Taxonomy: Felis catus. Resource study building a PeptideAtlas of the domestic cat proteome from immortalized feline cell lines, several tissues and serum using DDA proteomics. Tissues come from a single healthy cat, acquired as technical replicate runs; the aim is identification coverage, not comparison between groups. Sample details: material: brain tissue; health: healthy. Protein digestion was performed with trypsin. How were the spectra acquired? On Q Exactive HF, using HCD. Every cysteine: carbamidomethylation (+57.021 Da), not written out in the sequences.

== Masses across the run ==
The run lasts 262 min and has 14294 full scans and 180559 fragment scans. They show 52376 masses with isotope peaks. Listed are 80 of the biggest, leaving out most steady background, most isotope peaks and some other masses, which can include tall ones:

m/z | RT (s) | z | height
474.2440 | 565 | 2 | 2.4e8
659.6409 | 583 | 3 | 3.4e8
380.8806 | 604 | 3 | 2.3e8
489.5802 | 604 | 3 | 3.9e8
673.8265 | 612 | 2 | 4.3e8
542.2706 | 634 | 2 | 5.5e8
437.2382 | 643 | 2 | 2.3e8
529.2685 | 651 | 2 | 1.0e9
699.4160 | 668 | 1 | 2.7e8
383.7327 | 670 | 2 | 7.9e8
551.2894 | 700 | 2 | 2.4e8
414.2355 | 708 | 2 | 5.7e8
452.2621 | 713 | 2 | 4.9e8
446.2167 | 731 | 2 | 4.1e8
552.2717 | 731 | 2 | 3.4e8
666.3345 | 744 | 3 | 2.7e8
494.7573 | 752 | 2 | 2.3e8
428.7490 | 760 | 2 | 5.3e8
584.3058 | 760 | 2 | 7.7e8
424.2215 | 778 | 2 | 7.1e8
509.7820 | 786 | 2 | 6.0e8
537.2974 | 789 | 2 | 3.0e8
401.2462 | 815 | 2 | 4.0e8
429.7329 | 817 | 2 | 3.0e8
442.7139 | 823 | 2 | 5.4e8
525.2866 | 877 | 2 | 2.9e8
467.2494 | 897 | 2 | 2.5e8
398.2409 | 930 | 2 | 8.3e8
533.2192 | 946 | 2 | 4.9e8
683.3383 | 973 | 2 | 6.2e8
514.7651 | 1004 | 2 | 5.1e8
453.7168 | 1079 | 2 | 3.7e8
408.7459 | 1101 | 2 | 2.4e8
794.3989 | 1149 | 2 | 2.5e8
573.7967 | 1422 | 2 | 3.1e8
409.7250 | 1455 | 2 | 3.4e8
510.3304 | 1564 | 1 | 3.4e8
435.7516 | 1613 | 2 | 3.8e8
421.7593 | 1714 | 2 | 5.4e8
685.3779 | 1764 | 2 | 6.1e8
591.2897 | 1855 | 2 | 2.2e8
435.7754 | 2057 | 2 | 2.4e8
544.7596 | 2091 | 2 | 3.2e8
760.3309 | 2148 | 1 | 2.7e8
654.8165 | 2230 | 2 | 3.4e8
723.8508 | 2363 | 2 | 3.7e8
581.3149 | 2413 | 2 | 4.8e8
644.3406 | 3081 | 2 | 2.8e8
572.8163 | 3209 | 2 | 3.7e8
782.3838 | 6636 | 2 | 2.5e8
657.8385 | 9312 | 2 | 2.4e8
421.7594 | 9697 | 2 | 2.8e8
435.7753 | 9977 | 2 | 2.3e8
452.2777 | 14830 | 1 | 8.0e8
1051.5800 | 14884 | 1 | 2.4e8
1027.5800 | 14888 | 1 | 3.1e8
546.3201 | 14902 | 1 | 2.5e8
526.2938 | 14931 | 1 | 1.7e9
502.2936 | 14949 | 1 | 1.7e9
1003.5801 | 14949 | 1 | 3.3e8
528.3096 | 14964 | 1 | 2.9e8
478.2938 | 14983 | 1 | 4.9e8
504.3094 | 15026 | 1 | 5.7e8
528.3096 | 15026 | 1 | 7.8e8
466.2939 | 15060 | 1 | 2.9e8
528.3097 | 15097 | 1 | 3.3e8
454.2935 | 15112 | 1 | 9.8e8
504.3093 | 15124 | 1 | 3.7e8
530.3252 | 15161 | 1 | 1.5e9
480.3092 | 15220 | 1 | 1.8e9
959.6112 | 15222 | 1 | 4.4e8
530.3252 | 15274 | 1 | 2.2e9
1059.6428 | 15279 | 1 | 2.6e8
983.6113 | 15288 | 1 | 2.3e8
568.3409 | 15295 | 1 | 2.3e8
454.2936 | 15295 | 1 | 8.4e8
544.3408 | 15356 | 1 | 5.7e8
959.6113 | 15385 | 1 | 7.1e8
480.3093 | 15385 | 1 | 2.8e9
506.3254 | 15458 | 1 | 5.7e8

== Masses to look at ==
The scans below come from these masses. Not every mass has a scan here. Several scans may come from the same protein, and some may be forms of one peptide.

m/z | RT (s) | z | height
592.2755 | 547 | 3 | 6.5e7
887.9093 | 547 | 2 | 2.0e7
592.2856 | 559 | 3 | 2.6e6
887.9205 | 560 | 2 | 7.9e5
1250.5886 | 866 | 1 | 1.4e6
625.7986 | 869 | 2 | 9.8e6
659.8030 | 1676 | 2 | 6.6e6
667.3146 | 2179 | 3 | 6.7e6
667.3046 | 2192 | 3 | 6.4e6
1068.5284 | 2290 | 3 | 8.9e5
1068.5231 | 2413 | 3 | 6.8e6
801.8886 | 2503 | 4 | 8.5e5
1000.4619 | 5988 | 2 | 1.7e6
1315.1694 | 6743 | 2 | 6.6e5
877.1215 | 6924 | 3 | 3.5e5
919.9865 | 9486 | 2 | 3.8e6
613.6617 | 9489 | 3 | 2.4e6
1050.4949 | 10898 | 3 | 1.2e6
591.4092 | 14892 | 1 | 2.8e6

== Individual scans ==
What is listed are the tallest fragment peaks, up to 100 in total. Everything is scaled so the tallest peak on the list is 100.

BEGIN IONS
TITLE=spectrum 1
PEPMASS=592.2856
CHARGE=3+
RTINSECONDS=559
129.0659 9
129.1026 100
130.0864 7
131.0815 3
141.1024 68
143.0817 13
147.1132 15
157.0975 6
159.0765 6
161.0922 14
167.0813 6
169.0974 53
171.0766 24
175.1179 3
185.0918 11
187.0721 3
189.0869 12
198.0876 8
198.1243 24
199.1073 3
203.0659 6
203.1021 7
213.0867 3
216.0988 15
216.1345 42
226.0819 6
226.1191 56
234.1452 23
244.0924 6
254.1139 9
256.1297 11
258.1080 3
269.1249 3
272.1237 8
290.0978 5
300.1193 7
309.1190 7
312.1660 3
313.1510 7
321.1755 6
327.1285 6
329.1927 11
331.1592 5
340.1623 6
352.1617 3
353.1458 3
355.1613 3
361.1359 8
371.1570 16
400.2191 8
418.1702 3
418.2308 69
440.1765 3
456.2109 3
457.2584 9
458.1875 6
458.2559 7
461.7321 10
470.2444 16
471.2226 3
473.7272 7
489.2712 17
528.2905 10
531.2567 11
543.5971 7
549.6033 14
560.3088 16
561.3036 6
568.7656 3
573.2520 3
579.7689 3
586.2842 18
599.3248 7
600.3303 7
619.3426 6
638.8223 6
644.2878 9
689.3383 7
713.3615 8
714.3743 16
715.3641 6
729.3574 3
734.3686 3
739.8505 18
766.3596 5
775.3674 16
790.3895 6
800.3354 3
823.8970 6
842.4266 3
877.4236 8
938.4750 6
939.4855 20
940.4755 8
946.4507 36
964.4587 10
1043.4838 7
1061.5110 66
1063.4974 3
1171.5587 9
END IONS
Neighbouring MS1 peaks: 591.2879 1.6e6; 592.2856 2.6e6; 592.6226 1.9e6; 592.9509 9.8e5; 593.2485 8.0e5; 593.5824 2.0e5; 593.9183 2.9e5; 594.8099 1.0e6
Fragment assignments: 129.1026 (y1-H2O), 130.0864 (y1-NH3), 147.1132 (y1), 161.0922 (a2), 171.0766 (b2-H2O), 189.0869 (b2), 216.1345 (y2-H2O), 234.1452 (y2), 300.1193 (b3-H2O), 473.7272 (y8^2), 586.2842 (y10^2), 619.3426 (y5), 734.3686 (y6), 946.4507 (y8), 1171.5587 (y10)
Call: STEGASAPQPDDKEQSK
How sure: 90%
Source protein: Microtubule associated protein 6 (MAP6, A0ABI7ZTN6)

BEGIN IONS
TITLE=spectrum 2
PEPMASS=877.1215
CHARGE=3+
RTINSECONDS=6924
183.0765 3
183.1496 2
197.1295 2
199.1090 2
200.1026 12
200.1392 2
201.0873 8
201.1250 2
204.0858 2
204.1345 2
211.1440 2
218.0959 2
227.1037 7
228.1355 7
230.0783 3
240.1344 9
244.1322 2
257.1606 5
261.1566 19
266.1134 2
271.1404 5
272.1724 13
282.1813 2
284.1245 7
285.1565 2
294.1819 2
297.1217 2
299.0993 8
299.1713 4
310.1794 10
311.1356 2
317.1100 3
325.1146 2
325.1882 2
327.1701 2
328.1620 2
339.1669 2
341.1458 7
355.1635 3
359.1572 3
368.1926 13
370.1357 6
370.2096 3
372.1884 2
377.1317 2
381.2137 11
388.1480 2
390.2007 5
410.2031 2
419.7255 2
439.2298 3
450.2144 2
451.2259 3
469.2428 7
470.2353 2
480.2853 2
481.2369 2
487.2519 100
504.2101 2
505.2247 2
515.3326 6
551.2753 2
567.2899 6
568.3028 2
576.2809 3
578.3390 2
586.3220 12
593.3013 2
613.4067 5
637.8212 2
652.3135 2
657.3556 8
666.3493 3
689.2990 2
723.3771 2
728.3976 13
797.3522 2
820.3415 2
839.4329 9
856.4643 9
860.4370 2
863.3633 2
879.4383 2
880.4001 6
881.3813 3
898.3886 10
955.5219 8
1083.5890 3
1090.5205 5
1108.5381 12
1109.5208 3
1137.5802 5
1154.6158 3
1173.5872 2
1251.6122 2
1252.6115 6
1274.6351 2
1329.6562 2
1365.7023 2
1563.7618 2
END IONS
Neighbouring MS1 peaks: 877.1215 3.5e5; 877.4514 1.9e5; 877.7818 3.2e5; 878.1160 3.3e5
Fragment assignments: 183.0765 (b2-H2O), 183.1496 (PL-CO internal), 197.1295 (VP internal), 199.1090 (TP internal), 200.1026 (AQ internal), 200.1392 (QV-CO internal), 201.0873 (b2), 204.1345 (y2), 211.1440 (PL internal), 227.1037 (PE internal), 228.1355 (QV internal), 240.1344 (PAA internal), 244.1322 (y5^2), 261.1566 (y3), 266.1134 (GPE-H2O internal), 271.1404 (AAQ internal), 282.1813 (LPA internal), 284.1245 (GPE internal), 299.1713 (AQV internal), 327.1701 (QTP internal), 328.1620 (QAQ internal), 341.1458 (PEGG internal), 355.1635 (PEQ internal), 359.1572 (EQT internal), 368.1926 (PAAQ internal), 370.2096 (VQAA internal), 372.1884 (y4-H2O), 390.2007 (y4), 419.7255 (y9-H2O^2), 439.2298 (PAAQA internal), 469.2428 (y5-H2O), 487.2519 (y5), 567.2899 (PAAQAQ internal), 568.3028 (y6-H2O), 586.3220 (y6), 657.3556 (y7), 666.3493 (PEQTPL internal), 728.3976 (y8), 797.3522 (b8), 839.4329 (y9-NH3), 856.4643 (y9), 898.3886 (b9), 955.5219 (y10), 1083.5890 (y11), 1090.5205 (b11-H2O), 1108.5381 (b11), 1137.5802 (y12-NH3), 1154.6158 (y12), 1329.6562 (b14-H2O)
Call: AEGQGPEQTPLPAAQAQVQAAVPEGGK
How sure: 99%
Source protein: Microtubule associated protein 6 (MAP6, A0ABI7ZTN6)

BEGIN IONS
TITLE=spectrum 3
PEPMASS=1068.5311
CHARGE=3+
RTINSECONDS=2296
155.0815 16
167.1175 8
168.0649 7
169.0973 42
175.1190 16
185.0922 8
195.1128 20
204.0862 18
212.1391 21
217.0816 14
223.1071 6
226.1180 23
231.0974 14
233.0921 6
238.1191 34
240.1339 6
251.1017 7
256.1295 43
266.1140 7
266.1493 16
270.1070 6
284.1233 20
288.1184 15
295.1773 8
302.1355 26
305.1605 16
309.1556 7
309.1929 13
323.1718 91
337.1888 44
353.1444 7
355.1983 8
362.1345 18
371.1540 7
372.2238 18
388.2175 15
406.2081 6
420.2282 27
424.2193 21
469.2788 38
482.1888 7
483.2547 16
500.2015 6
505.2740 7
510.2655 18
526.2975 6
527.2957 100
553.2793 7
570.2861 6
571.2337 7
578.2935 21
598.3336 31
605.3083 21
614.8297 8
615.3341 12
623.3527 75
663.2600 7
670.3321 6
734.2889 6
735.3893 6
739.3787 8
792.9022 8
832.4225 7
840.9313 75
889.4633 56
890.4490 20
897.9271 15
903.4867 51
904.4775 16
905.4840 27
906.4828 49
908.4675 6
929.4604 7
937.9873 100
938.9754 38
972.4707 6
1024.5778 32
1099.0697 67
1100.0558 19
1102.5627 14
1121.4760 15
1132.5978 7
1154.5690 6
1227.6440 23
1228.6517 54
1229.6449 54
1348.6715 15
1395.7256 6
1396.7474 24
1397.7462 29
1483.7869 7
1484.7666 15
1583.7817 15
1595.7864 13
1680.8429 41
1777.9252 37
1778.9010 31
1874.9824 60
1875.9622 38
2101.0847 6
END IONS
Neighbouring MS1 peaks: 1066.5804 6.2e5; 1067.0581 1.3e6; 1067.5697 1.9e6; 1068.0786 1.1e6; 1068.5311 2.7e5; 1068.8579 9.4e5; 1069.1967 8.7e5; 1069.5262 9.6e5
Fragment assignments: 175.1190 (y1), 223.1071 (a2), 233.0921 (b2-H2O), 238.1191 (APS-H2O internal), 251.1017 (b2), 256.1295 (APS internal), 266.1493 (APP internal), 270.1070 (SEA-H2O internal), 284.1233 (EAT-H2O internal), 288.1184 (SEA internal), 302.1355 (EAT internal), 323.1718 (PPQ internal), 362.1345 (b3-H2O), 420.2282 (PPQP internal), 510.2655 (y5-NH3), 527.2957 (y5), 578.2935 (PSAPPQ internal), 598.3336 (y6), 663.2600 (b6-H2O), 734.2889 (b7-H2O), 735.3893 (y7), 832.4225 (y16-NH3^2), 840.9313 (y16^2), 889.4633 (y17^2), 903.4867 (y9), 929.4604 (y18-NH3^2), 937.9873 (y18^2), 1099.0697 (y21^2), 1102.5627 (y11), 1583.7817 (y15), 1680.8429 (y16), 1777.9252 (y17), 1874.9824 (y18)
Call: YSEATEAPSAPPQPPPPQQQAQPAHAPPSAR
How sure: 90%
Source protein: Microtubule associated protein 6 (MAP6, A0ABI7ZTN6)

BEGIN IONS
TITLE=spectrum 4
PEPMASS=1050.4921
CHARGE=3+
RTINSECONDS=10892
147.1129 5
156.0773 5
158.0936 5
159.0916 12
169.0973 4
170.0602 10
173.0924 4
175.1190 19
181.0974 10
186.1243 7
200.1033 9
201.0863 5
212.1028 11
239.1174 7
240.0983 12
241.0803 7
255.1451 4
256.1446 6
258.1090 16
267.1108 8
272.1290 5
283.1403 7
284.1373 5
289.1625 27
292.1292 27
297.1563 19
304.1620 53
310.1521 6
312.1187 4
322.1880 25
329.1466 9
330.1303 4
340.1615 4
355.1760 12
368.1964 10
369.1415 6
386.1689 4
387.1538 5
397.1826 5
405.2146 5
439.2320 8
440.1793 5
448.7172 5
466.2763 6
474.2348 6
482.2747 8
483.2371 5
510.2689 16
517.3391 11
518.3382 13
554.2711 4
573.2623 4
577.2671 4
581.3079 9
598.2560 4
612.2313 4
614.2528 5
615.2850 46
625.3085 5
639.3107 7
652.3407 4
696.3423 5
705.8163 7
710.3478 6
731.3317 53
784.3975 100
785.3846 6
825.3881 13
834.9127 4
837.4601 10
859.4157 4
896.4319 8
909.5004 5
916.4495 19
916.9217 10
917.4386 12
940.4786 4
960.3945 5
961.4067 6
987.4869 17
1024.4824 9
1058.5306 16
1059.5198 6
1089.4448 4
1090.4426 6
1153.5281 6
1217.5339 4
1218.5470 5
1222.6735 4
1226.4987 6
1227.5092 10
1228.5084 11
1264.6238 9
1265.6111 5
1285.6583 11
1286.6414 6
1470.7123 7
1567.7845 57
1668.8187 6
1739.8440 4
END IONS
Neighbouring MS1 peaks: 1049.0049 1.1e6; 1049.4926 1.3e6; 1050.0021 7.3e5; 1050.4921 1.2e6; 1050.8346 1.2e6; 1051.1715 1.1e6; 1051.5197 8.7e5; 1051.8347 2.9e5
Fragment assignments: 158.0936 (y1-NH3), 159.0916 (immonium W), 169.0973 (PA internal), 173.0924 (AT internal), 175.1190 (y1), 186.1243 (GK internal), 200.1033 (AQ internal), 201.0863 (AE internal), 212.1028 (PGG internal), 240.0983 (QE-H2O internal), 256.1446 (a2), 258.1090 (QE internal), 283.1403 (PGGA internal), 284.1373 (b2), 297.1563 (PAQ internal), 304.1620 (y2), 329.1466 (EAQ internal), 340.1615 (PGGAG internal), 355.1760 (b3), 369.1415 (EQE-H2O internal), 386.1689 (QEQ internal), 387.1538 (EQE internal), 397.1826 (PGGAGG internal), 439.2320 (PAQAA internal), 483.2371 (b4), 510.2689 (PAQAAA internal), 554.2711 (b5), 625.3085 (b6), 696.3423 (b7), 731.3317 (y7), 784.3975 (y18^2), 825.3881 (b8), 834.9127 (y19^2), 859.4157 (y8), 896.4319 (b9), 916.4495 (y9), 987.4869 (y10), 1024.4824 (b10), 1058.5306 (y11), 1153.5281 (b11), 1285.6583 (y14), 1470.7123 (y17), 1567.7845 (y18), 1668.8187 (y19), 1739.8440 (y20)
Call: WPAQAAAEAQEQEATPGGAGGLAAGKPSGADER
How sure: 98%
Source protein: Microtubule associated protein 6 (MAP6, A0ABI7ZTN6)

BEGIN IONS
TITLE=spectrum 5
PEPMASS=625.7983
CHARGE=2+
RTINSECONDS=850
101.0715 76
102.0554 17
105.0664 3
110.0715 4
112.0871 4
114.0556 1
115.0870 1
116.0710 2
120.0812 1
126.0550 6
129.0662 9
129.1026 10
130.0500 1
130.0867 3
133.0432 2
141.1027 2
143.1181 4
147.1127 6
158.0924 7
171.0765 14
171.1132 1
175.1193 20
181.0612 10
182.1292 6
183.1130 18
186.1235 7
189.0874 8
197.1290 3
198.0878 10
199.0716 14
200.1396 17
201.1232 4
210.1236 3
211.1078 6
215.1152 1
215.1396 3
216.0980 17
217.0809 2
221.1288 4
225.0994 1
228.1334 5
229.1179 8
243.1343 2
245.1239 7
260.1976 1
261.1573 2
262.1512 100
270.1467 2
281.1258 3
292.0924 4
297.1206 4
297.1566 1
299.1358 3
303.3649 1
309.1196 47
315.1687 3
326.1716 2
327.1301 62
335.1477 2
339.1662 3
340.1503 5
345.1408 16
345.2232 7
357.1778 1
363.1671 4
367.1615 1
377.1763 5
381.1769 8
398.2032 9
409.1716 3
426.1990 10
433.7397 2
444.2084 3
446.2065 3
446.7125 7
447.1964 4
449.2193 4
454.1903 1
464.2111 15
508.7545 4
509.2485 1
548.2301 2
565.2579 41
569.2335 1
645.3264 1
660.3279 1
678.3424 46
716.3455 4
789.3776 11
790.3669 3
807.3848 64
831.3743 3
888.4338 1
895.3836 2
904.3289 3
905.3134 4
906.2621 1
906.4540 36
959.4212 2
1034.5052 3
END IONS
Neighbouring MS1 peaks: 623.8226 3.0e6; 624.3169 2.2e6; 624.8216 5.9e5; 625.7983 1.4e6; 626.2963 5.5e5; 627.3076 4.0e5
Fragment assignments: 101.0715 (immonium Q), 102.0554 (a1), 112.0871 (immonium R-NH3), 158.0924 (y1-NH3), 175.1193 (y1), 189.0874 (a2), 197.1290 (LT-H2O internal), 198.0878 (SQ-H2O internal), 199.0716 (b2-H2O), 200.1396 (QV-CO internal), 201.1232 (VE-CO internal), 211.1078 (VE-H2O internal), 215.1396 (LT internal), 216.0980 (SQ internal), 217.0809 (b2), 228.1334 (QV internal), 229.1179 (VE internal), 243.1343 (EL internal), 245.1239 (y2-NH3), 262.1512 (y2), 297.1566 (SQV-H2O internal), 315.1687 (SQV internal), 327.1301 (b3-H2O), 339.1662 (QVE-H2O internal), 345.1408 (b3), 357.1778 (QVE internal), 377.1763 (y3), 426.1990 (b4-H2O), 444.2084 (b4), 464.2111 (y4), 508.7545 (y9-H2O^2), 509.2485 (y9-NH3^2), 548.2301 (y5-NH3), 565.2579 (y5), 660.3279 (y6-H2O), 678.3424 (y6), 789.3776 (y7-H2O), 807.3848 (y7), 906.4540 (y8), 1034.5052 (y9)
Call: ESQVELTSDSR
How sure: 99%
Source protein: Microtubule associated protein 6 (MAP6, A0ABI7ZTN6)

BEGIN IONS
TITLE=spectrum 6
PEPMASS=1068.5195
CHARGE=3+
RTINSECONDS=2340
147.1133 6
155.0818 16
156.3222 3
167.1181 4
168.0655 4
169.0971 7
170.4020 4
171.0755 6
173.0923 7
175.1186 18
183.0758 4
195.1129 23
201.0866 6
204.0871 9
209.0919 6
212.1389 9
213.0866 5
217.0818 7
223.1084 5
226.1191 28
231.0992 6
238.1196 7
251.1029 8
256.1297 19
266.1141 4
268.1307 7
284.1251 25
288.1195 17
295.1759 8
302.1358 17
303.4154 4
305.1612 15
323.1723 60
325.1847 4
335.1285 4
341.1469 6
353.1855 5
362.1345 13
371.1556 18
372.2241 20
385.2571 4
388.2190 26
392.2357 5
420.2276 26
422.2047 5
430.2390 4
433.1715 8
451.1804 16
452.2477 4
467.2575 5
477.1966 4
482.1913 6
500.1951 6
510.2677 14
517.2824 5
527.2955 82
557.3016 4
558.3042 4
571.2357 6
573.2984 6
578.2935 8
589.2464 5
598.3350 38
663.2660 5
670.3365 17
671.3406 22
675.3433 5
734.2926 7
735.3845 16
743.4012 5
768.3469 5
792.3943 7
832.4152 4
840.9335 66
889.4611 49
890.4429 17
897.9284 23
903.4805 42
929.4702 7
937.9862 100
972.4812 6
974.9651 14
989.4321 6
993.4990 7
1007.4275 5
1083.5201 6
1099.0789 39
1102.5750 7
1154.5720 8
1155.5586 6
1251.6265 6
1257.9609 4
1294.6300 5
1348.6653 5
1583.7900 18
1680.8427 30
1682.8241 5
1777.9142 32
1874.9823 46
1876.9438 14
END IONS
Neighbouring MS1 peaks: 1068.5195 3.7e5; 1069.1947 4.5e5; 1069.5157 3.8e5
Same precursor as scan 3. Shared peaks include that scan's y15, y16, y16^2, y17, y17^2, y18, y18^2 and y21^2.
Fragment assignments: 155.0818 (AT-H2O internal), 167.1181 (PP-CO internal), 169.0971 (AP internal), 173.0923 (AT internal), 175.1186 (y1), 183.0758 (EA-H2O internal), 195.1129 (PP internal), 201.0866 (EA internal), 213.0866 (TE-H2O internal), 217.0818 (SE internal), 223.1084 (a2), 226.1191 (PQ internal), 231.0992 (TE internal), 238.1196 (APS-H2O internal), 251.1029 (b2), 256.1297 (APS internal), 284.1251 (EAT-H2O internal), 288.1195 (SEA internal), 302.1358 (EAT internal), 323.1723 (PPQ internal), 362.1345 (b3-H2O), 420.2276 (PPQP internal), 430.2390 (y4), 433.1715 (b4-H2O), 451.1804 (b4), 452.2477 (y9^2), 510.2677 (y5-NH3), 527.2955 (y5), 578.2935 (PSAPPQ internal), 598.3350 (y6), 663.2660 (b6-H2O), 671.3406 (y13-NH3^2), 734.2926 (b7-H2O), 735.3845 (y7), 792.3943 (y15^2), 832.4152 (y16-NH3^2), 840.9335 (y16^2), 889.4611 (y17^2), 903.4805 (y9), 929.4702 (y18-NH3^2), 937.9862 (y18^2), 989.4321 (b10-H2O), 993.4990 (y19-NH3^2), 1007.4275 (b10), 1099.0789 (y21^2), 1102.5750 (y11), 1294.6300 (b25-H2O^2), 1583.7900 (y15), 1680.8427 (y16), 1777.9142 (y17), 1874.9823 (y18)
Call: YSEATEAPSAPPQPPPPQQQAQPAHAPPSAR
How sure: 90%
Source protein: Microtubule associated protein 6 (MAP6, A0ABI7ZTN6)

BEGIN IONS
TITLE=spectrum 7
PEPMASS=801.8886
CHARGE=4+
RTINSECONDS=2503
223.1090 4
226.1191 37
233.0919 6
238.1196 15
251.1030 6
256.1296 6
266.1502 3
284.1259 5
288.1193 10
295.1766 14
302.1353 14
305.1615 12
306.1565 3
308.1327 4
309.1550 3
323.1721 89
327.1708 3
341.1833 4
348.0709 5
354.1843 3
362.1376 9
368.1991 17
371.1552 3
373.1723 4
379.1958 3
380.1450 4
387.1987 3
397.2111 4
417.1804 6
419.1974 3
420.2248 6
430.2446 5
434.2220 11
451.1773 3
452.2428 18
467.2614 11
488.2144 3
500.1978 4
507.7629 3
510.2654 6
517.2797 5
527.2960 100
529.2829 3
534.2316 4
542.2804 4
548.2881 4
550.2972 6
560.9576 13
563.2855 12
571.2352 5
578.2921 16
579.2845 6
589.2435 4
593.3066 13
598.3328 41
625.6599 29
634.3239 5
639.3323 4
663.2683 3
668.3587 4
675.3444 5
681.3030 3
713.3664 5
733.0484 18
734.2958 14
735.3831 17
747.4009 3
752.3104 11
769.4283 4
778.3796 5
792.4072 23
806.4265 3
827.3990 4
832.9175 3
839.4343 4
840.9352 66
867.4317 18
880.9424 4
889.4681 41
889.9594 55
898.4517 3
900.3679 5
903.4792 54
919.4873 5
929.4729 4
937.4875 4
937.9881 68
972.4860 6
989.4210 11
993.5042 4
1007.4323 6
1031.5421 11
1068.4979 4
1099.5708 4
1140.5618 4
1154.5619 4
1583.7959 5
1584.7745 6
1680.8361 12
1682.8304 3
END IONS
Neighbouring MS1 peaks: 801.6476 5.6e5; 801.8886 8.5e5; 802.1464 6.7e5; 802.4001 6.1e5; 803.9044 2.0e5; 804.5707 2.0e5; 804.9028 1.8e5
Against scan 3, the neutral mass is about 0.95 Da heavier. Recurring here: scan 3's y6, y7, y9, y15, y16, y16^2, y17^2 and y18^2. Moved by the same mass, divided by the ion's charge: scan 3's y21^2 to 1099.5708.
Fragment assignments: 223.1090 (a2), 226.1191 (PQ internal), 233.0919 (b2-H2O), 238.1196 (APS-H2O internal), 251.1030 (b2), 256.1296 (APS internal), 266.1502 (APP internal), 284.1259 (EAT-H2O internal), 288.1193 (SEA internal), 302.1353 (EAT internal), 306.1565 (PAH internal), 323.1721 (PPQ internal), 362.1376 (b3-H2O), 368.1991 (y7^2), 373.1723 (ATEA internal), 380.1450 (b3), 420.2248 (PPPQ internal), 430.2446 (y4), 451.1773 (b4), 452.2428 (y9^2), 507.7629 (y10-NH3^2), 510.2654 (y5-NH3), 517.2797 (PPPPQ internal), 527.2960 (y5), 560.9576 (y16^3), 593.3066 (y17^3), 598.3328 (y6), 625.6599 (y18^3), 663.2683 (b6-H2O), 734.2958 (b7-H2O), 735.3831 (y7), 752.3104 (b7), 792.4072 (y15^2), 806.4265 (y8), 840.9352 (y16^2), 880.9424 (y17-NH3^2), 889.4681 (y17^2), 903.4792 (y9), 929.4729 (y18-NH3^2), 937.9881 (y18^2), 989.4210 (b10-H2O), 993.5042 (y19-H2O^2), 1007.4323 (b10), 1031.5421 (y10), 1099.5708 (y21^2), 1583.7959 (y15), 1680.8361 (y16)
Call: YSEATEAPSAPPQ[+0.9840]PPPPQQQAQPAHAPPSAR
How sure: 55%
Alternative assignments: YSEATEAPSAPPQPPPPQQQAQPAHAPPSAR via the M+1 peak 35%
Source protein: Microtubule associated protein 6 (MAP6, A0ABI7ZTN6)

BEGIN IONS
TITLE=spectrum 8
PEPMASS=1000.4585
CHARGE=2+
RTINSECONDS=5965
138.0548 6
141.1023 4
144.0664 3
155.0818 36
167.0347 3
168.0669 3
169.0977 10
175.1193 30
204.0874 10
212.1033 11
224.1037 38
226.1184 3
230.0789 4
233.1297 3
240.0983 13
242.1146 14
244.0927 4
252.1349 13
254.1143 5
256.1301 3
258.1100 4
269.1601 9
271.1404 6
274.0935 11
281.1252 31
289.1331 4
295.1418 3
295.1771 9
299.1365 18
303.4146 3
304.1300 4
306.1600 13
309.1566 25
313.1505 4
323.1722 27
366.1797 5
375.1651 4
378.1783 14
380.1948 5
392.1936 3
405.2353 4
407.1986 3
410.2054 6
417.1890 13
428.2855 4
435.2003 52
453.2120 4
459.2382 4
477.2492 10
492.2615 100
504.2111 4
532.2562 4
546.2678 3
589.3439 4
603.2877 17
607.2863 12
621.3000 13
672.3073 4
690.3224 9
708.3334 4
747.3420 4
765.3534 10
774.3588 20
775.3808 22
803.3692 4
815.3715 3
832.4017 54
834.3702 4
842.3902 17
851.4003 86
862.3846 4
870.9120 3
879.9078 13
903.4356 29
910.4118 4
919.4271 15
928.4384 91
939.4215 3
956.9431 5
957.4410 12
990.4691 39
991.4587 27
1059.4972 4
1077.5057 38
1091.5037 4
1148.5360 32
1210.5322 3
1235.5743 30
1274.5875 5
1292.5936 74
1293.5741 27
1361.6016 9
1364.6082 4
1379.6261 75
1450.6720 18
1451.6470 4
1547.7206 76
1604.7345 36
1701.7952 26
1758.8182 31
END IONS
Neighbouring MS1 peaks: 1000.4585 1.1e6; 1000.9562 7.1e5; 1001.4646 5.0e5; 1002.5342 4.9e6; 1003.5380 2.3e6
Fragment assignments: 141.1023 (PA-CO internal), 155.0818 (GP internal), 169.0977 (PA internal), 175.1193 (y1), 212.1033 (GPG internal), 224.1037 (b3-H2O), 226.1184 (GPA internal), 242.1146 (b3), 252.1349 (PGP internal), 256.1301 (PAS internal), 271.1404 (a4), 281.1252 (b4-H2O), 289.1331 (y2-NH3), 299.1365 (b4), 306.1600 (y2), 309.1566 (GPGP internal), 313.1505 (GPAS internal), 323.1722 (PGPA internal), 378.1783 (b5-H2O), 405.2353 (y3), 410.2054 (PGPAS internal), 435.2003 (b6-H2O), 453.2120 (b6), 477.2492 (PGPGPA internal), 492.2615 (y4), 532.2562 (b7-H2O), 603.2877 (b8-H2O), 607.2863 (y5), 621.3000 (b8), 690.3224 (y15^2), 708.3334 (b9), 747.3420 (b10-H2O), 765.3534 (b10), 774.3588 (y17^2), 775.3808 (y7), 815.3715 (y8-NH3), 832.4017 (y8), 834.3702 (b11-H2O), 842.3902 (y19-H2O^2), 851.4003 (y19^2), 870.9120 (y20-H2O^2), 879.9078 (y20^2), 903.4356 (y9), 919.4271 (y21-H2O^2), 928.4384 (y21^2), 956.9431 (y22^2), 990.4691 (y10), 991.4587 (parent-H2O^2), 1059.4972 (y11-H2O), 1077.5057 (y11), 1148.5360 (y12), 1235.5743 (y13), 1274.5875 (y14-H2O), 1292.5936 (y14), 1361.6016 (y15-H2O), 1379.6261 (y15), 1450.6720 (y16), 1547.7206 (y17), 1604.7345 (y18), 1701.7952 (y19), 1758.8182 (y20)
Call: SGPGPGPASGSASSAGPADSVMR
How sure: 99%
Source protein: Microtubule associated protein 6 (MAP6, A0ABI7ZTN6)

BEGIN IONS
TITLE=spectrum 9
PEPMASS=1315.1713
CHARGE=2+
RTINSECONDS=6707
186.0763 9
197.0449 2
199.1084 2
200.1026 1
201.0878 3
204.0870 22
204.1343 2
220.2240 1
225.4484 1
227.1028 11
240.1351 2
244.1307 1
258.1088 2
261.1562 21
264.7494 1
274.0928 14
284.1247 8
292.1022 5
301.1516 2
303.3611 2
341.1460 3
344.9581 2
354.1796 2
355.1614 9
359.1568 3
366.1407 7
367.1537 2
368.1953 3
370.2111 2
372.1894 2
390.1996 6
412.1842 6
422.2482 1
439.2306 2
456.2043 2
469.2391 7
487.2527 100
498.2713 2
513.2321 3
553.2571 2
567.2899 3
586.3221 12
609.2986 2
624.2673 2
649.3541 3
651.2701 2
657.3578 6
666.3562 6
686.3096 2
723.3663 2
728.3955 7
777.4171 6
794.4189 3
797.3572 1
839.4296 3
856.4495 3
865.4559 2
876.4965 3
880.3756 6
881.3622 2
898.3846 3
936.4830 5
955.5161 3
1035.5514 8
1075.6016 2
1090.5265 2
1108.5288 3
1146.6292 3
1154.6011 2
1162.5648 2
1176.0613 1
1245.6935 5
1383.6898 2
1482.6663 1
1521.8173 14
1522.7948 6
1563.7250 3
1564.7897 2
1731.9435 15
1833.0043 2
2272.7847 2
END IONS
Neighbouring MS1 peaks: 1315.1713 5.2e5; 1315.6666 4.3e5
The same neutral mass as scan 2, at another charge, but 4 min earlier. The peaks in common include scan 2's y3, y4, y5, y6, y7, y8, y9 and y10.
Fragment assignments: 199.1084 (TP internal), 200.1026 (AQ internal), 201.0878 (b2), 204.1343 (y2), 227.1028 (PE internal), 240.1351 (PAA internal), 244.1307 (y3-NH3), 258.1088 (b3), 261.1562 (y3), 284.1247 (GPE internal), 341.1460 (PEGG internal), 355.1614 (PEQ internal), 359.1568 (EQT internal), 368.1953 (PAAQ internal), 370.2111 (VQAA internal), 372.1894 (y4-H2O), 390.1996 (y4), 412.1842 (QGPE internal), 439.2306 (PAAQA internal), 469.2391 (y5-H2O), 487.2527 (y5), 567.2899 (PAAQAQ internal), 586.3221 (y6), 651.2701 (b7-H2O), 657.3578 (y7), 728.3955 (y8), 839.4296 (y9-NH3), 856.4495 (y9), 880.3756 (b9-H2O), 881.3622 (b9-NH3), 898.3846 (b9), 955.5161 (y10), 1090.5265 (b11-H2O), 1108.5288 (b11), 1521.8173 (y16), 1731.9435 (y18), 1833.0043 (y19)
Call: AEGQGPEQTPLPAAQAQVQAAVPEGGK
How sure: 99%
Source protein: Microtubule associated protein 6 (MAP6, A0ABI7ZTN6)

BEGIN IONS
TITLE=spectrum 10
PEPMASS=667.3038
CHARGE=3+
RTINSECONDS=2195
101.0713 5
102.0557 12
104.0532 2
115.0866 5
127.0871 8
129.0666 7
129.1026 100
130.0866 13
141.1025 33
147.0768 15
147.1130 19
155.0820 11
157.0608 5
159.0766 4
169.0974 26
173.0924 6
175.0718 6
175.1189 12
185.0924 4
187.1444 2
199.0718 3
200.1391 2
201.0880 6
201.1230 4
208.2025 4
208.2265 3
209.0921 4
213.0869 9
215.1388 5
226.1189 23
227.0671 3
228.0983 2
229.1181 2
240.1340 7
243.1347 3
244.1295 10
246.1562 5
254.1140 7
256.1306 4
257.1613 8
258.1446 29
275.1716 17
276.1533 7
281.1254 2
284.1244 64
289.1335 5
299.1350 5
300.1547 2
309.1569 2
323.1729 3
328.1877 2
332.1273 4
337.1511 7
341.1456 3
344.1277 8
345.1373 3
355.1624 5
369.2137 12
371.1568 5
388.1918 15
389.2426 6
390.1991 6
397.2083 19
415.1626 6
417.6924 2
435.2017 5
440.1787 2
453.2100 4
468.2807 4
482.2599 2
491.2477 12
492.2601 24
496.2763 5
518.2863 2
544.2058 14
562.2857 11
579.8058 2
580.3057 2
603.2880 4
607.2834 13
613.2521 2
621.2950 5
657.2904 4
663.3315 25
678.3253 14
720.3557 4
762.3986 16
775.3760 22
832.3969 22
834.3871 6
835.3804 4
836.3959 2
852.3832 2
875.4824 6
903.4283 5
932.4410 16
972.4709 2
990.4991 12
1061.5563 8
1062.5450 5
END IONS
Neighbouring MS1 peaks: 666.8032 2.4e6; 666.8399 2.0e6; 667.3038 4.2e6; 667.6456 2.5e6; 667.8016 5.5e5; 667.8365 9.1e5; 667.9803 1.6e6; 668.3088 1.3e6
Same neutral mass as scan 8, in a different charge state, but 63 min earlier. Shared peaks include that scan's b6, b8, y1, y4, y5, y7, y8 and y9.
Fragment assignments: 104.0532 (immonium M), 175.1189 (y1), 281.1254 (b4-H2O), 289.1335 (y2-NH3), 299.1350 (b4), 388.1918 (y7^2), 435.2017 (b6-H2O), 453.2100 (b6), 492.2601 (y4), 603.2880 (b8-H2O), 607.2834 (y5), 621.2950 (b8), 678.3253 (y6), 775.3760 (y7), 832.3969 (y8), 852.3832 (b11), 903.4283 (y9)
Call: SGPGPGPASGSASSAGPADSVMR
How sure: 99%
Source protein: Microtubule associated protein 6 (MAP6, A0ABI7ZTN6)
Likely co-fragmented peptide: SSPADLVTATDQK, charge 2, m/z 666.84; its peaks: 147.1130 (y1), 175.0718 (b2), 275.1716 (y2), 390.1991 (y3), 491.2477 (y4), 562.2857 (y5), 663.3315 (y6), 762.3986 (y7), 875.4824 (y8)

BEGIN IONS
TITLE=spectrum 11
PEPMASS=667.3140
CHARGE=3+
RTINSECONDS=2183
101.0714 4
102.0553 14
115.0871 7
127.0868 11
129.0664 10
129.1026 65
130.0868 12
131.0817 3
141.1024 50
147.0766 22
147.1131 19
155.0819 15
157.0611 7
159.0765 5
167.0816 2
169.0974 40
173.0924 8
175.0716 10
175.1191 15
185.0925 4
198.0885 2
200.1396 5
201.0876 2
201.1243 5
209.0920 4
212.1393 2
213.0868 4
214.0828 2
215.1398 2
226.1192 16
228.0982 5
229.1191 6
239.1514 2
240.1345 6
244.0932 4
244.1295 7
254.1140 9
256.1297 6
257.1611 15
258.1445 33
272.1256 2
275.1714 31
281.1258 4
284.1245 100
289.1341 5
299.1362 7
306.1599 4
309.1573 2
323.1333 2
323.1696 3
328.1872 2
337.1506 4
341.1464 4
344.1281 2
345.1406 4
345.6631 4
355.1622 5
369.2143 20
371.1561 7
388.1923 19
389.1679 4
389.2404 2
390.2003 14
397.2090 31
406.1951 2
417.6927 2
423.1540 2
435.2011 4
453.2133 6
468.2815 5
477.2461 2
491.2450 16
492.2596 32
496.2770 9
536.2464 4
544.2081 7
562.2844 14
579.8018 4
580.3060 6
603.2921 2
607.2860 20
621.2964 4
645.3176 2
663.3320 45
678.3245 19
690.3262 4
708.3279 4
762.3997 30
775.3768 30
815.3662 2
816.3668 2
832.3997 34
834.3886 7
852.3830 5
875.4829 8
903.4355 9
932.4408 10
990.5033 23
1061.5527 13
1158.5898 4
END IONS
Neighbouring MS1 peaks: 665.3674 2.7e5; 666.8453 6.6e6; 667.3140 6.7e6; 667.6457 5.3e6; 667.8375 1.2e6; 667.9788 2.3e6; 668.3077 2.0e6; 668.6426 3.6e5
Same neutral mass as scan 8, in a different charge state, but 63 min earlier. Recurring here: scan 8's b9, y1, y2, y4, y5, y7, y8 and y9.
Fragment assignments: 175.1191 (y1), 226.1192 (GPA internal), 256.1297 (PAS internal), 281.1258 (b4-H2O), 284.1245 (PAD internal), 289.1341 (y2-NH3), 299.1362 (b4), 306.1599 (y2), 309.1573 (GPGP internal), 323.1696 (PGPA internal), 341.1464 (GPAD internal), 371.1561 (PADS internal), 388.1923 (y7^2), 435.2011 (b6-H2O), 453.2133 (b6), 477.2461 (PGPGPA internal), 492.2596 (y4), 603.2921 (b8-H2O), 607.2860 (y5), 621.2964 (b8), 678.3245 (y6), 708.3279 (b9), 775.3768 (y7), 815.3662 (y8-NH3), 832.3997 (y8), 852.3830 (b11), 903.4355 (y9)
Call: SGPGPGPASGSASSAGPADSVMR
How sure: 99%
Source protein: Microtubule associated protein 6 (MAP6, A0ABI7ZTN6)
Likely co-fragmented peptide: SSPADLVTATDQK, charge 2, m/z 666.84; its peaks: 147.1131 (y1), 175.0716 (b2), 272.1256 (b3), 275.1714 (y2), 390.2003 (y3), 491.2450 (y4), 562.2844 (y5), 663.3320 (y6), 762.3997 (y7), 875.4829 (y8), 1061.5527 (y10)

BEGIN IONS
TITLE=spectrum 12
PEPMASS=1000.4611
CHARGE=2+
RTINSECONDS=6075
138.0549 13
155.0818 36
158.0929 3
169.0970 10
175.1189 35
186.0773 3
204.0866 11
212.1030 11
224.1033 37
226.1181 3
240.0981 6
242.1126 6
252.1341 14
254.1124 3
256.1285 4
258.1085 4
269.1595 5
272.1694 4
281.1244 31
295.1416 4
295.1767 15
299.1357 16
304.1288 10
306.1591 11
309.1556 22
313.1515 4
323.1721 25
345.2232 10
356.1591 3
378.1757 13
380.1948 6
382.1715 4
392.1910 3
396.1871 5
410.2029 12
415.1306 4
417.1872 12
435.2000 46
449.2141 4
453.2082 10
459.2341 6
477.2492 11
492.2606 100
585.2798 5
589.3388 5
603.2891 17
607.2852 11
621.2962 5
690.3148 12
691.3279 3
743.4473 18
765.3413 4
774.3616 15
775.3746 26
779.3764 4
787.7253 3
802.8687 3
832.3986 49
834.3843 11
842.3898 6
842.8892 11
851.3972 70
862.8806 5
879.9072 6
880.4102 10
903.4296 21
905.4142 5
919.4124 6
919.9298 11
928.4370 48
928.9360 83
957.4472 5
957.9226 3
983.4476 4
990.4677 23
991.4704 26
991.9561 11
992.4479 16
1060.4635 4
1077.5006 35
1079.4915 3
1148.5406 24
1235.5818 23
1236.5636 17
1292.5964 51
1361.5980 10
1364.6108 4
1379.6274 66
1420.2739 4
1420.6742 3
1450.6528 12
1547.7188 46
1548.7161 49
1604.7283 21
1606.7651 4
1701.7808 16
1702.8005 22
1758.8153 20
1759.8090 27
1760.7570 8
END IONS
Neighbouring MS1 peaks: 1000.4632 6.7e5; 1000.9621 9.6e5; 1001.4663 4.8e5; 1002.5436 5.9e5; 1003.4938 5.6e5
The same precursor as scan 8, but 2 min later. Recurring here: that scan's y17, y17^2, y18, y19, y19^2, y20, y20^2 and y21^2.
Fragment assignments: 155.0818 (GP internal), 158.0929 (y1-NH3), 169.0970 (PA internal), 175.1189 (y1), 212.1030 (GPG internal), 224.1033 (b3-H2O), 226.1181 (GPA internal), 242.1126 (b3), 252.1341 (PGP internal), 256.1285 (PAS internal), 281.1244 (b4-H2O), 299.1357 (b4), 306.1591 (y2), 309.1556 (GPGP internal), 313.1515 (GPAS internal), 323.1721 (PGPA internal), 378.1757 (b5-H2O), 396.1871 (b5), 410.2029 (PGPAS internal), 435.2000 (b6-H2O), 453.2082 (b6), 477.2492 (PGPGPA internal), 492.2606 (y4), 603.2891 (b8-H2O), 607.2852 (y5), 621.2962 (b8), 690.3148 (y15^2), 765.3413 (b10), 774.3616 (y17^2), 775.3746 (y7), 802.8687 (y18^2), 832.3986 (y8), 834.3843 (b11-H2O), 842.3898 (y19-H2O^2), 842.8892 (y19-NH3^2), 851.3972 (y19^2), 879.9072 (y20^2), 880.4102 (y20^2 isotope), 903.4296 (y9), 905.4142 (b12-H2O), 919.4124 (y21-H2O^2), 919.9298 (y21-NH3^2), 928.4370 (y21^2), 928.9360 (y21^2 isotope), 990.4677 (y10), 991.4704 (parent-H2O^2), 991.9561 (parent-NH3^2), 992.4479 (b13-H2O), 1060.4635 (y11-NH3), 1077.5006 (y11), 1079.4915 (b14-H2O), 1148.5406 (y12), 1235.5818 (y13), 1292.5964 (y14), 1361.5980 (y15-H2O), 1379.6274 (y15), 1450.6528 (y16), 1547.7188 (y17), 1548.7161 (y17 isotope), 1604.7283 (y18), 1701.7808 (y19), 1758.8153 (y20), 1759.8090 (y20 isotope)
Call: SGPGPGPASGSASSAGPADSVMR
How sure: 99%
Source protein: Microtubule associated protein 6 (MAP6, A0ABI7ZTN6)

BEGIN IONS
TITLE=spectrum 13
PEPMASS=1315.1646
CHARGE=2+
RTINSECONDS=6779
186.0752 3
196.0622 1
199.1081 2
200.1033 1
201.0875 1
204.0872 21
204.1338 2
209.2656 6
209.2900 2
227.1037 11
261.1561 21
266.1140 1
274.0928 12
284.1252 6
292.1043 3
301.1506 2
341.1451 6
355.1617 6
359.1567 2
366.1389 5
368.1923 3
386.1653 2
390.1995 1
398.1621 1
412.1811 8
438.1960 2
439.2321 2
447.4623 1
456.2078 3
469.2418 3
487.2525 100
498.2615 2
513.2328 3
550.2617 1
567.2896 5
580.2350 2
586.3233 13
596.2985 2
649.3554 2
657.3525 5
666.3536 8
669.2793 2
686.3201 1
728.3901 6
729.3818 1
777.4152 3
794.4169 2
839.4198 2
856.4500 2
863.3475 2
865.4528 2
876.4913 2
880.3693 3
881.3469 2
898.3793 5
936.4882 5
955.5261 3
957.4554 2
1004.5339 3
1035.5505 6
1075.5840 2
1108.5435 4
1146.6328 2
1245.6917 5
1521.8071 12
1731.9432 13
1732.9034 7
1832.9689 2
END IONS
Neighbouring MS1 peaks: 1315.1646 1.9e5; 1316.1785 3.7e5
Same precursor as scan 9. Shared peaks include that scan's y6, y7, y8, y9, y10, y16, y18 and y19.
Fragment assignments: 199.1081 (TP internal), 200.1033 (AQ internal), 201.0875 (b2), 204.1338 (y2), 227.1037 (PE internal), 261.1561 (y3), 266.1140 (GPE-H2O internal), 284.1252 (GPE internal), 341.1451 (PEGG internal), 355.1617 (PEQ internal), 359.1567 (EQT internal), 368.1923 (PAAQ internal), 386.1653 (b4), 390.1995 (y4), 412.1811 (QGPE internal), 439.2321 (PAAQA internal), 456.2078 (PEQT internal), 469.2418 (y5-H2O), 487.2525 (y5), 567.2896 (PAAQAQ internal), 586.3233 (y6), 657.3525 (y7), 669.2793 (b7), 728.3901 (y8), 839.4198 (y9-NH3), 856.4500 (y9), 880.3693 (b9-H2O), 881.3469 (b9-NH3), 898.3793 (b9), 955.5261 (y10), 1108.5435 (b11), 1521.8071 (y16), 1731.9432 (y18), 1832.9689 (y19)
Call: AEGQGPEQTPLPAAQAQVQAAVPEGGK
How sure: 99%
Source protein: Microtubule associated protein 6 (MAP6, A0ABI7ZTN6)

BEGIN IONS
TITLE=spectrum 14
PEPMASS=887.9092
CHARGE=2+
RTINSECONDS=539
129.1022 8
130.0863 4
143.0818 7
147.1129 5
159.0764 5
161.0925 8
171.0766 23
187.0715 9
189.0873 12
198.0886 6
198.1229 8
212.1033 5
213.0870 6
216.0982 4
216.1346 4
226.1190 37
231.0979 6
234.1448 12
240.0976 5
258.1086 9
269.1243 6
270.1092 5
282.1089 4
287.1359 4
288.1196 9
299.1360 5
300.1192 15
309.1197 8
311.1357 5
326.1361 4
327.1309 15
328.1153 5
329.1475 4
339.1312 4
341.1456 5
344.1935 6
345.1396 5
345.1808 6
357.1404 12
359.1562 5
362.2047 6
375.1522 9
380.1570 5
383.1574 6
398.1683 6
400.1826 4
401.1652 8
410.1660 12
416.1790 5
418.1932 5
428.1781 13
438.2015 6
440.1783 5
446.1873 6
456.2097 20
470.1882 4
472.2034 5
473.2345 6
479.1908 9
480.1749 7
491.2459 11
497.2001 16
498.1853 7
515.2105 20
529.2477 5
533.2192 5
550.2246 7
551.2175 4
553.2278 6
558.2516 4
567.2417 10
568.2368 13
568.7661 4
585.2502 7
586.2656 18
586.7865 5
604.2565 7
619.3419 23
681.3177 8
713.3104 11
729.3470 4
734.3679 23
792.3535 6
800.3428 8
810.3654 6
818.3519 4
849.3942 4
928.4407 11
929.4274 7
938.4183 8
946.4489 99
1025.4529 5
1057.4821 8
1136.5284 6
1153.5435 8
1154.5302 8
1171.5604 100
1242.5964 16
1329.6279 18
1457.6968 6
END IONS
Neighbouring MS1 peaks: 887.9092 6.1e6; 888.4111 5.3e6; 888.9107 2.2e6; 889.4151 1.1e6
The same neutral mass as scan 1, at another charge and at about the same time. Recurring here: scan 1's b2, y1, y2, y5, y6, y8 and y10.
Fragment assignments: 129.1022 (y1-H2O), 130.0863 (y1-NH3), 147.1129 (y1), 159.0764 (AS internal), 161.0925 (a2), 171.0766 (b2-H2O), 187.0715 (EG internal), 189.0873 (b2), 198.0886 (QS-H2O internal), 198.1229 (PQ-CO internal), 213.0870 (PD internal), 216.0982 (QS internal), 216.1346 (y2-H2O), 226.1190 (PQ internal), 231.0979 (TE internal), 234.1448 (y2), 240.0976 (EQ-H2O internal), 258.1086 (EQ internal), 270.1092 (TEG-H2O internal), 287.1359 (GASA internal), 288.1196 (TEG internal), 300.1192 (b3-H2O), 327.1309 (EQS-H2O internal), 328.1153 (PDD internal), 341.1456 (QPD internal), 344.1935 (y3-H2O), 345.1396 (EQS internal), 345.1808 (y3-NH3), 357.1404 (b4-H2O), 359.1562 (DDK internal), 362.2047 (y3), 375.1522 (b4), 418.1932 (a5), 428.1781 (b5-H2O), 438.2015 (PQPD internal), 446.1873 (b5), 456.2097 (PDDK internal), 473.2345 (y4-H2O), 491.2459 (y4), 515.2105 (b6-H2O), 529.2477 (y9-NH3^2), 533.2192 (b6), 553.2278 (PQPDD internal), 585.2502 (PDDKE internal), 604.2565 (b7), 619.3419 (y5), 681.3177 (PQPDDK internal), 713.3104 (PDDKEQ internal), 729.3470 (y14^2), 734.3679 (y6), 849.3942 (y7), 928.4407 (y8-H2O), 929.4274 (y8-NH3), 946.4489 (y8), 1057.4821 (y9-NH3), 1153.5435 (y10-H2O), 1154.5302 (y10-NH3), 1171.5604 (y10), 1242.5964 (y11), 1329.6279 (y12), 1457.6968 (y14)
Call: STEGASAPQPDDKEQSK
How sure: 99%
Source protein: Microtubule associated protein 6 (MAP6, A0ABI7ZTN6)

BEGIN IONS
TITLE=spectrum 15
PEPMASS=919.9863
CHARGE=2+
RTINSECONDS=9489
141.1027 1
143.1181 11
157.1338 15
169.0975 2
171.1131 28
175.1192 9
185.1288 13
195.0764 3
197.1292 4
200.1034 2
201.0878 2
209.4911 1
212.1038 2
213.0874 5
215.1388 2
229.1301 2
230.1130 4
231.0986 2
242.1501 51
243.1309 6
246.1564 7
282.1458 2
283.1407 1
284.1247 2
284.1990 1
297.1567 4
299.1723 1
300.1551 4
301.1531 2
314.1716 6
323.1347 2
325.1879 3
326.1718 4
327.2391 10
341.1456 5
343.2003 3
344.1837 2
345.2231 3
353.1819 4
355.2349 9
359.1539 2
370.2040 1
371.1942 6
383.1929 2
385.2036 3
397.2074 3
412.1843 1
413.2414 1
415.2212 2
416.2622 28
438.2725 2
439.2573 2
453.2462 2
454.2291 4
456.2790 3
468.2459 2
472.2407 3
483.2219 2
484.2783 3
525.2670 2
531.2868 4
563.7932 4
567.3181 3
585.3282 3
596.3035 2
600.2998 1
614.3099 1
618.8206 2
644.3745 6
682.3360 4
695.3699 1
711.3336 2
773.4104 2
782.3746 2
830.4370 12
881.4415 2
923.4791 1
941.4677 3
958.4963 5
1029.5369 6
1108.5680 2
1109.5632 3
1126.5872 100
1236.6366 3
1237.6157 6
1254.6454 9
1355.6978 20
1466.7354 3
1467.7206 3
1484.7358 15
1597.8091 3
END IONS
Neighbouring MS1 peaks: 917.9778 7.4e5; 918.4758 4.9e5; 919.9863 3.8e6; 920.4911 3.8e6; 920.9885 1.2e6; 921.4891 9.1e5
Fragment assignments: 141.1027 (PA-CO internal), 143.1181 (a2), 157.1338 (AI-CO internal), 169.0975 (PA internal), 171.1131 (b2), 175.1192 (y1), 185.1288 (AI internal), 200.1034 (AQ internal), 212.1038 (TQ-H2O internal), 213.0874 (ET-H2O internal), 229.1301 (y2-NH3), 230.1130 (TQ internal), 231.0986 (ET internal), 242.1501 (b3), 246.1564 (y2), 282.1458 (GEL-H2O internal), 284.1990 (VAI internal), 297.1567 (QPA internal), 300.1551 (GEL internal), 314.1716 (AIE internal), 326.1718 (IET-H2O internal), 327.2391 (a4), 341.1456 (ETQ-H2O internal), 344.1837 (IET internal), 345.2231 (y3), 355.2349 (b4), 359.1539 (ETQ internal), 413.2414 (VAIE internal), 415.2212 (AIET internal), 416.2622 (y4), 456.2790 (a5), 472.2407 (IETQ internal), 483.2219 (PAQGE internal), 484.2783 (b5), 531.2868 (y5), 563.7932 (y11^2), 567.3181 (b6-H2O), 585.3282 (b6), 596.3035 (PAQGEL internal), 618.8206 (y12-H2O^2), 644.3745 (y6), 695.3699 (b7-H2O), 773.4104 (y7), 830.4370 (y8), 941.4677 (y9-NH3), 958.4963 (y9), 1029.5369 (y10), 1108.5680 (y11-H2O), 1109.5632 (y11-NH3), 1126.5872 (y11), 1236.6366 (y12-H2O), 1237.6157 (y12-NH3), 1254.6454 (y12), 1355.6978 (y13), 1466.7354 (y14-H2O), 1467.7206 (y14-NH3), 1484.7358 (y14), 1597.8091 (y15)
Call: AVAIETQPAQGELDAVAR
How sure: 99%
Source protein: Microtubule associated protein 6 (MAP6, A0ABI7ZTN6)

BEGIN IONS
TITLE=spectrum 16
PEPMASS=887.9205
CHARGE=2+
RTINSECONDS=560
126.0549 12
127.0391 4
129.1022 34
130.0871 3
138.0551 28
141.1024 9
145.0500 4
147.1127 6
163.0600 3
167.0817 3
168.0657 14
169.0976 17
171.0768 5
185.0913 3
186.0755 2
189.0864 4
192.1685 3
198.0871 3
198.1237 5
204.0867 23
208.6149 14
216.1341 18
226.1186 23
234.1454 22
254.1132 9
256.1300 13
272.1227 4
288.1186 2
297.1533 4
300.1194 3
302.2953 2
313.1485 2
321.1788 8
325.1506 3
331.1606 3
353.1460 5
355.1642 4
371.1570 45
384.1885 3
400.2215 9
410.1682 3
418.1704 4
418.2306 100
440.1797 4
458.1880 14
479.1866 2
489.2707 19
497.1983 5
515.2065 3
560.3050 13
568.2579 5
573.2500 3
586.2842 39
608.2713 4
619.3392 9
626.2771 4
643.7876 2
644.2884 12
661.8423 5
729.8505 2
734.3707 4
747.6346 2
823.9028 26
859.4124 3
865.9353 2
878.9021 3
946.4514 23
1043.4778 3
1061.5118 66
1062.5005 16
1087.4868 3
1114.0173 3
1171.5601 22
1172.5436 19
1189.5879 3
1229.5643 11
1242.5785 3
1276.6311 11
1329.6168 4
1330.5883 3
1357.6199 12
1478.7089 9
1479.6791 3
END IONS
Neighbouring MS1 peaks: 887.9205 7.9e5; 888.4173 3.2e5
The same neutral mass as scan 1, in a different charge state and at about the same time. Shared peaks include that scan's b2, y1, y2, y5, y6, y8, y10 and y10^2.
Fragment assignments: 129.1022 (y1-H2O), 130.0871 (y1-NH3), 147.1127 (y1), 171.0768 (b2-H2O), 189.0864 (b2), 216.1341 (y2-H2O), 234.1454 (y2), 300.1194 (b3-H2O), 515.2065 (b6-H2O), 586.2842 (y10^2), 619.3392 (y5), 734.3707 (y6), 878.9021 (parent-H2O^2), 946.4514 (y8), 1171.5601 (y10), 1242.5785 (y11), 1329.6168 (y12)
Call: STEGASAPQPDDKEQSK
How sure: 99%
Source protein: Microtubule associated protein 6 (MAP6, A0ABI7ZTN6)

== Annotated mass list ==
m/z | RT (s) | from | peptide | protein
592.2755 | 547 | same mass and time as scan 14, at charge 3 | STEGASAPQPDDKEQSK | MAP6
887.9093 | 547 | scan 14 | STEGASAPQPDDKEQSK | MAP6
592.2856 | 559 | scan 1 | STEGASAPQPDDKEQSK | MAP6
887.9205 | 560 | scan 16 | STEGASAPQPDDKEQSK | MAP6
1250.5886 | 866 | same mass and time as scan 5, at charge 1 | ESQVELTSDSR | MAP6
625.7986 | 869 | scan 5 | ESQVELTSDSR | MAP6
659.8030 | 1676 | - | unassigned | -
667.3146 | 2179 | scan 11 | SGPGPGPASGSASSAGPADSVMR | MAP6
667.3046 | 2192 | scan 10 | SGPGPGPASGSASSAGPADSVMR | MAP6
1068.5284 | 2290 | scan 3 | YSEATEAPSAPPQPPPPQQQAQPAHAPPSAR | MAP6
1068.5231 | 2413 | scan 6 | YSEATEAPSAPPQPPPPQQQAQPAHAPPSAR | MAP6
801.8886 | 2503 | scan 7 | YSEATEAPSAPPQ[+0.9840]PPPPQQQAQPAHAPPSAR (uncertain) | MAP6
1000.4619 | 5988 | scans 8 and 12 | SGPGPGPASGSASSAGPADSVMR | MAP6
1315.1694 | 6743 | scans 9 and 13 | AEGQGPEQTPLPAAQAQVQAAVPEGGK | MAP6
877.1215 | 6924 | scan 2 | AEGQGPEQTPLPAAQAQVQAAVPEGGK | MAP6
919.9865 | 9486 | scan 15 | AVAIETQPAQGELDAVAR | MAP6
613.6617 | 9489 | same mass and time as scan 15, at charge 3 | AVAIETQPAQGELDAVAR | MAP6
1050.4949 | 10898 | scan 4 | WPAQAAAEAQEQEATPGGAGGLAAGKPSGADER | MAP6
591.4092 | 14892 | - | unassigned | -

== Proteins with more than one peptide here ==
- Scans 1, 2, 3, 4, 5, 6, 7, 8, 9, 10, 11, 12, 13, 14, 15 and 16: 7 peptides of Microtubule associated protein 6 (MAP6, A0ABI7ZTN6). These scans cover residues 33-81, 102-124, 206-238, 253-279, 414-430 and 441-451 of its 770 residues.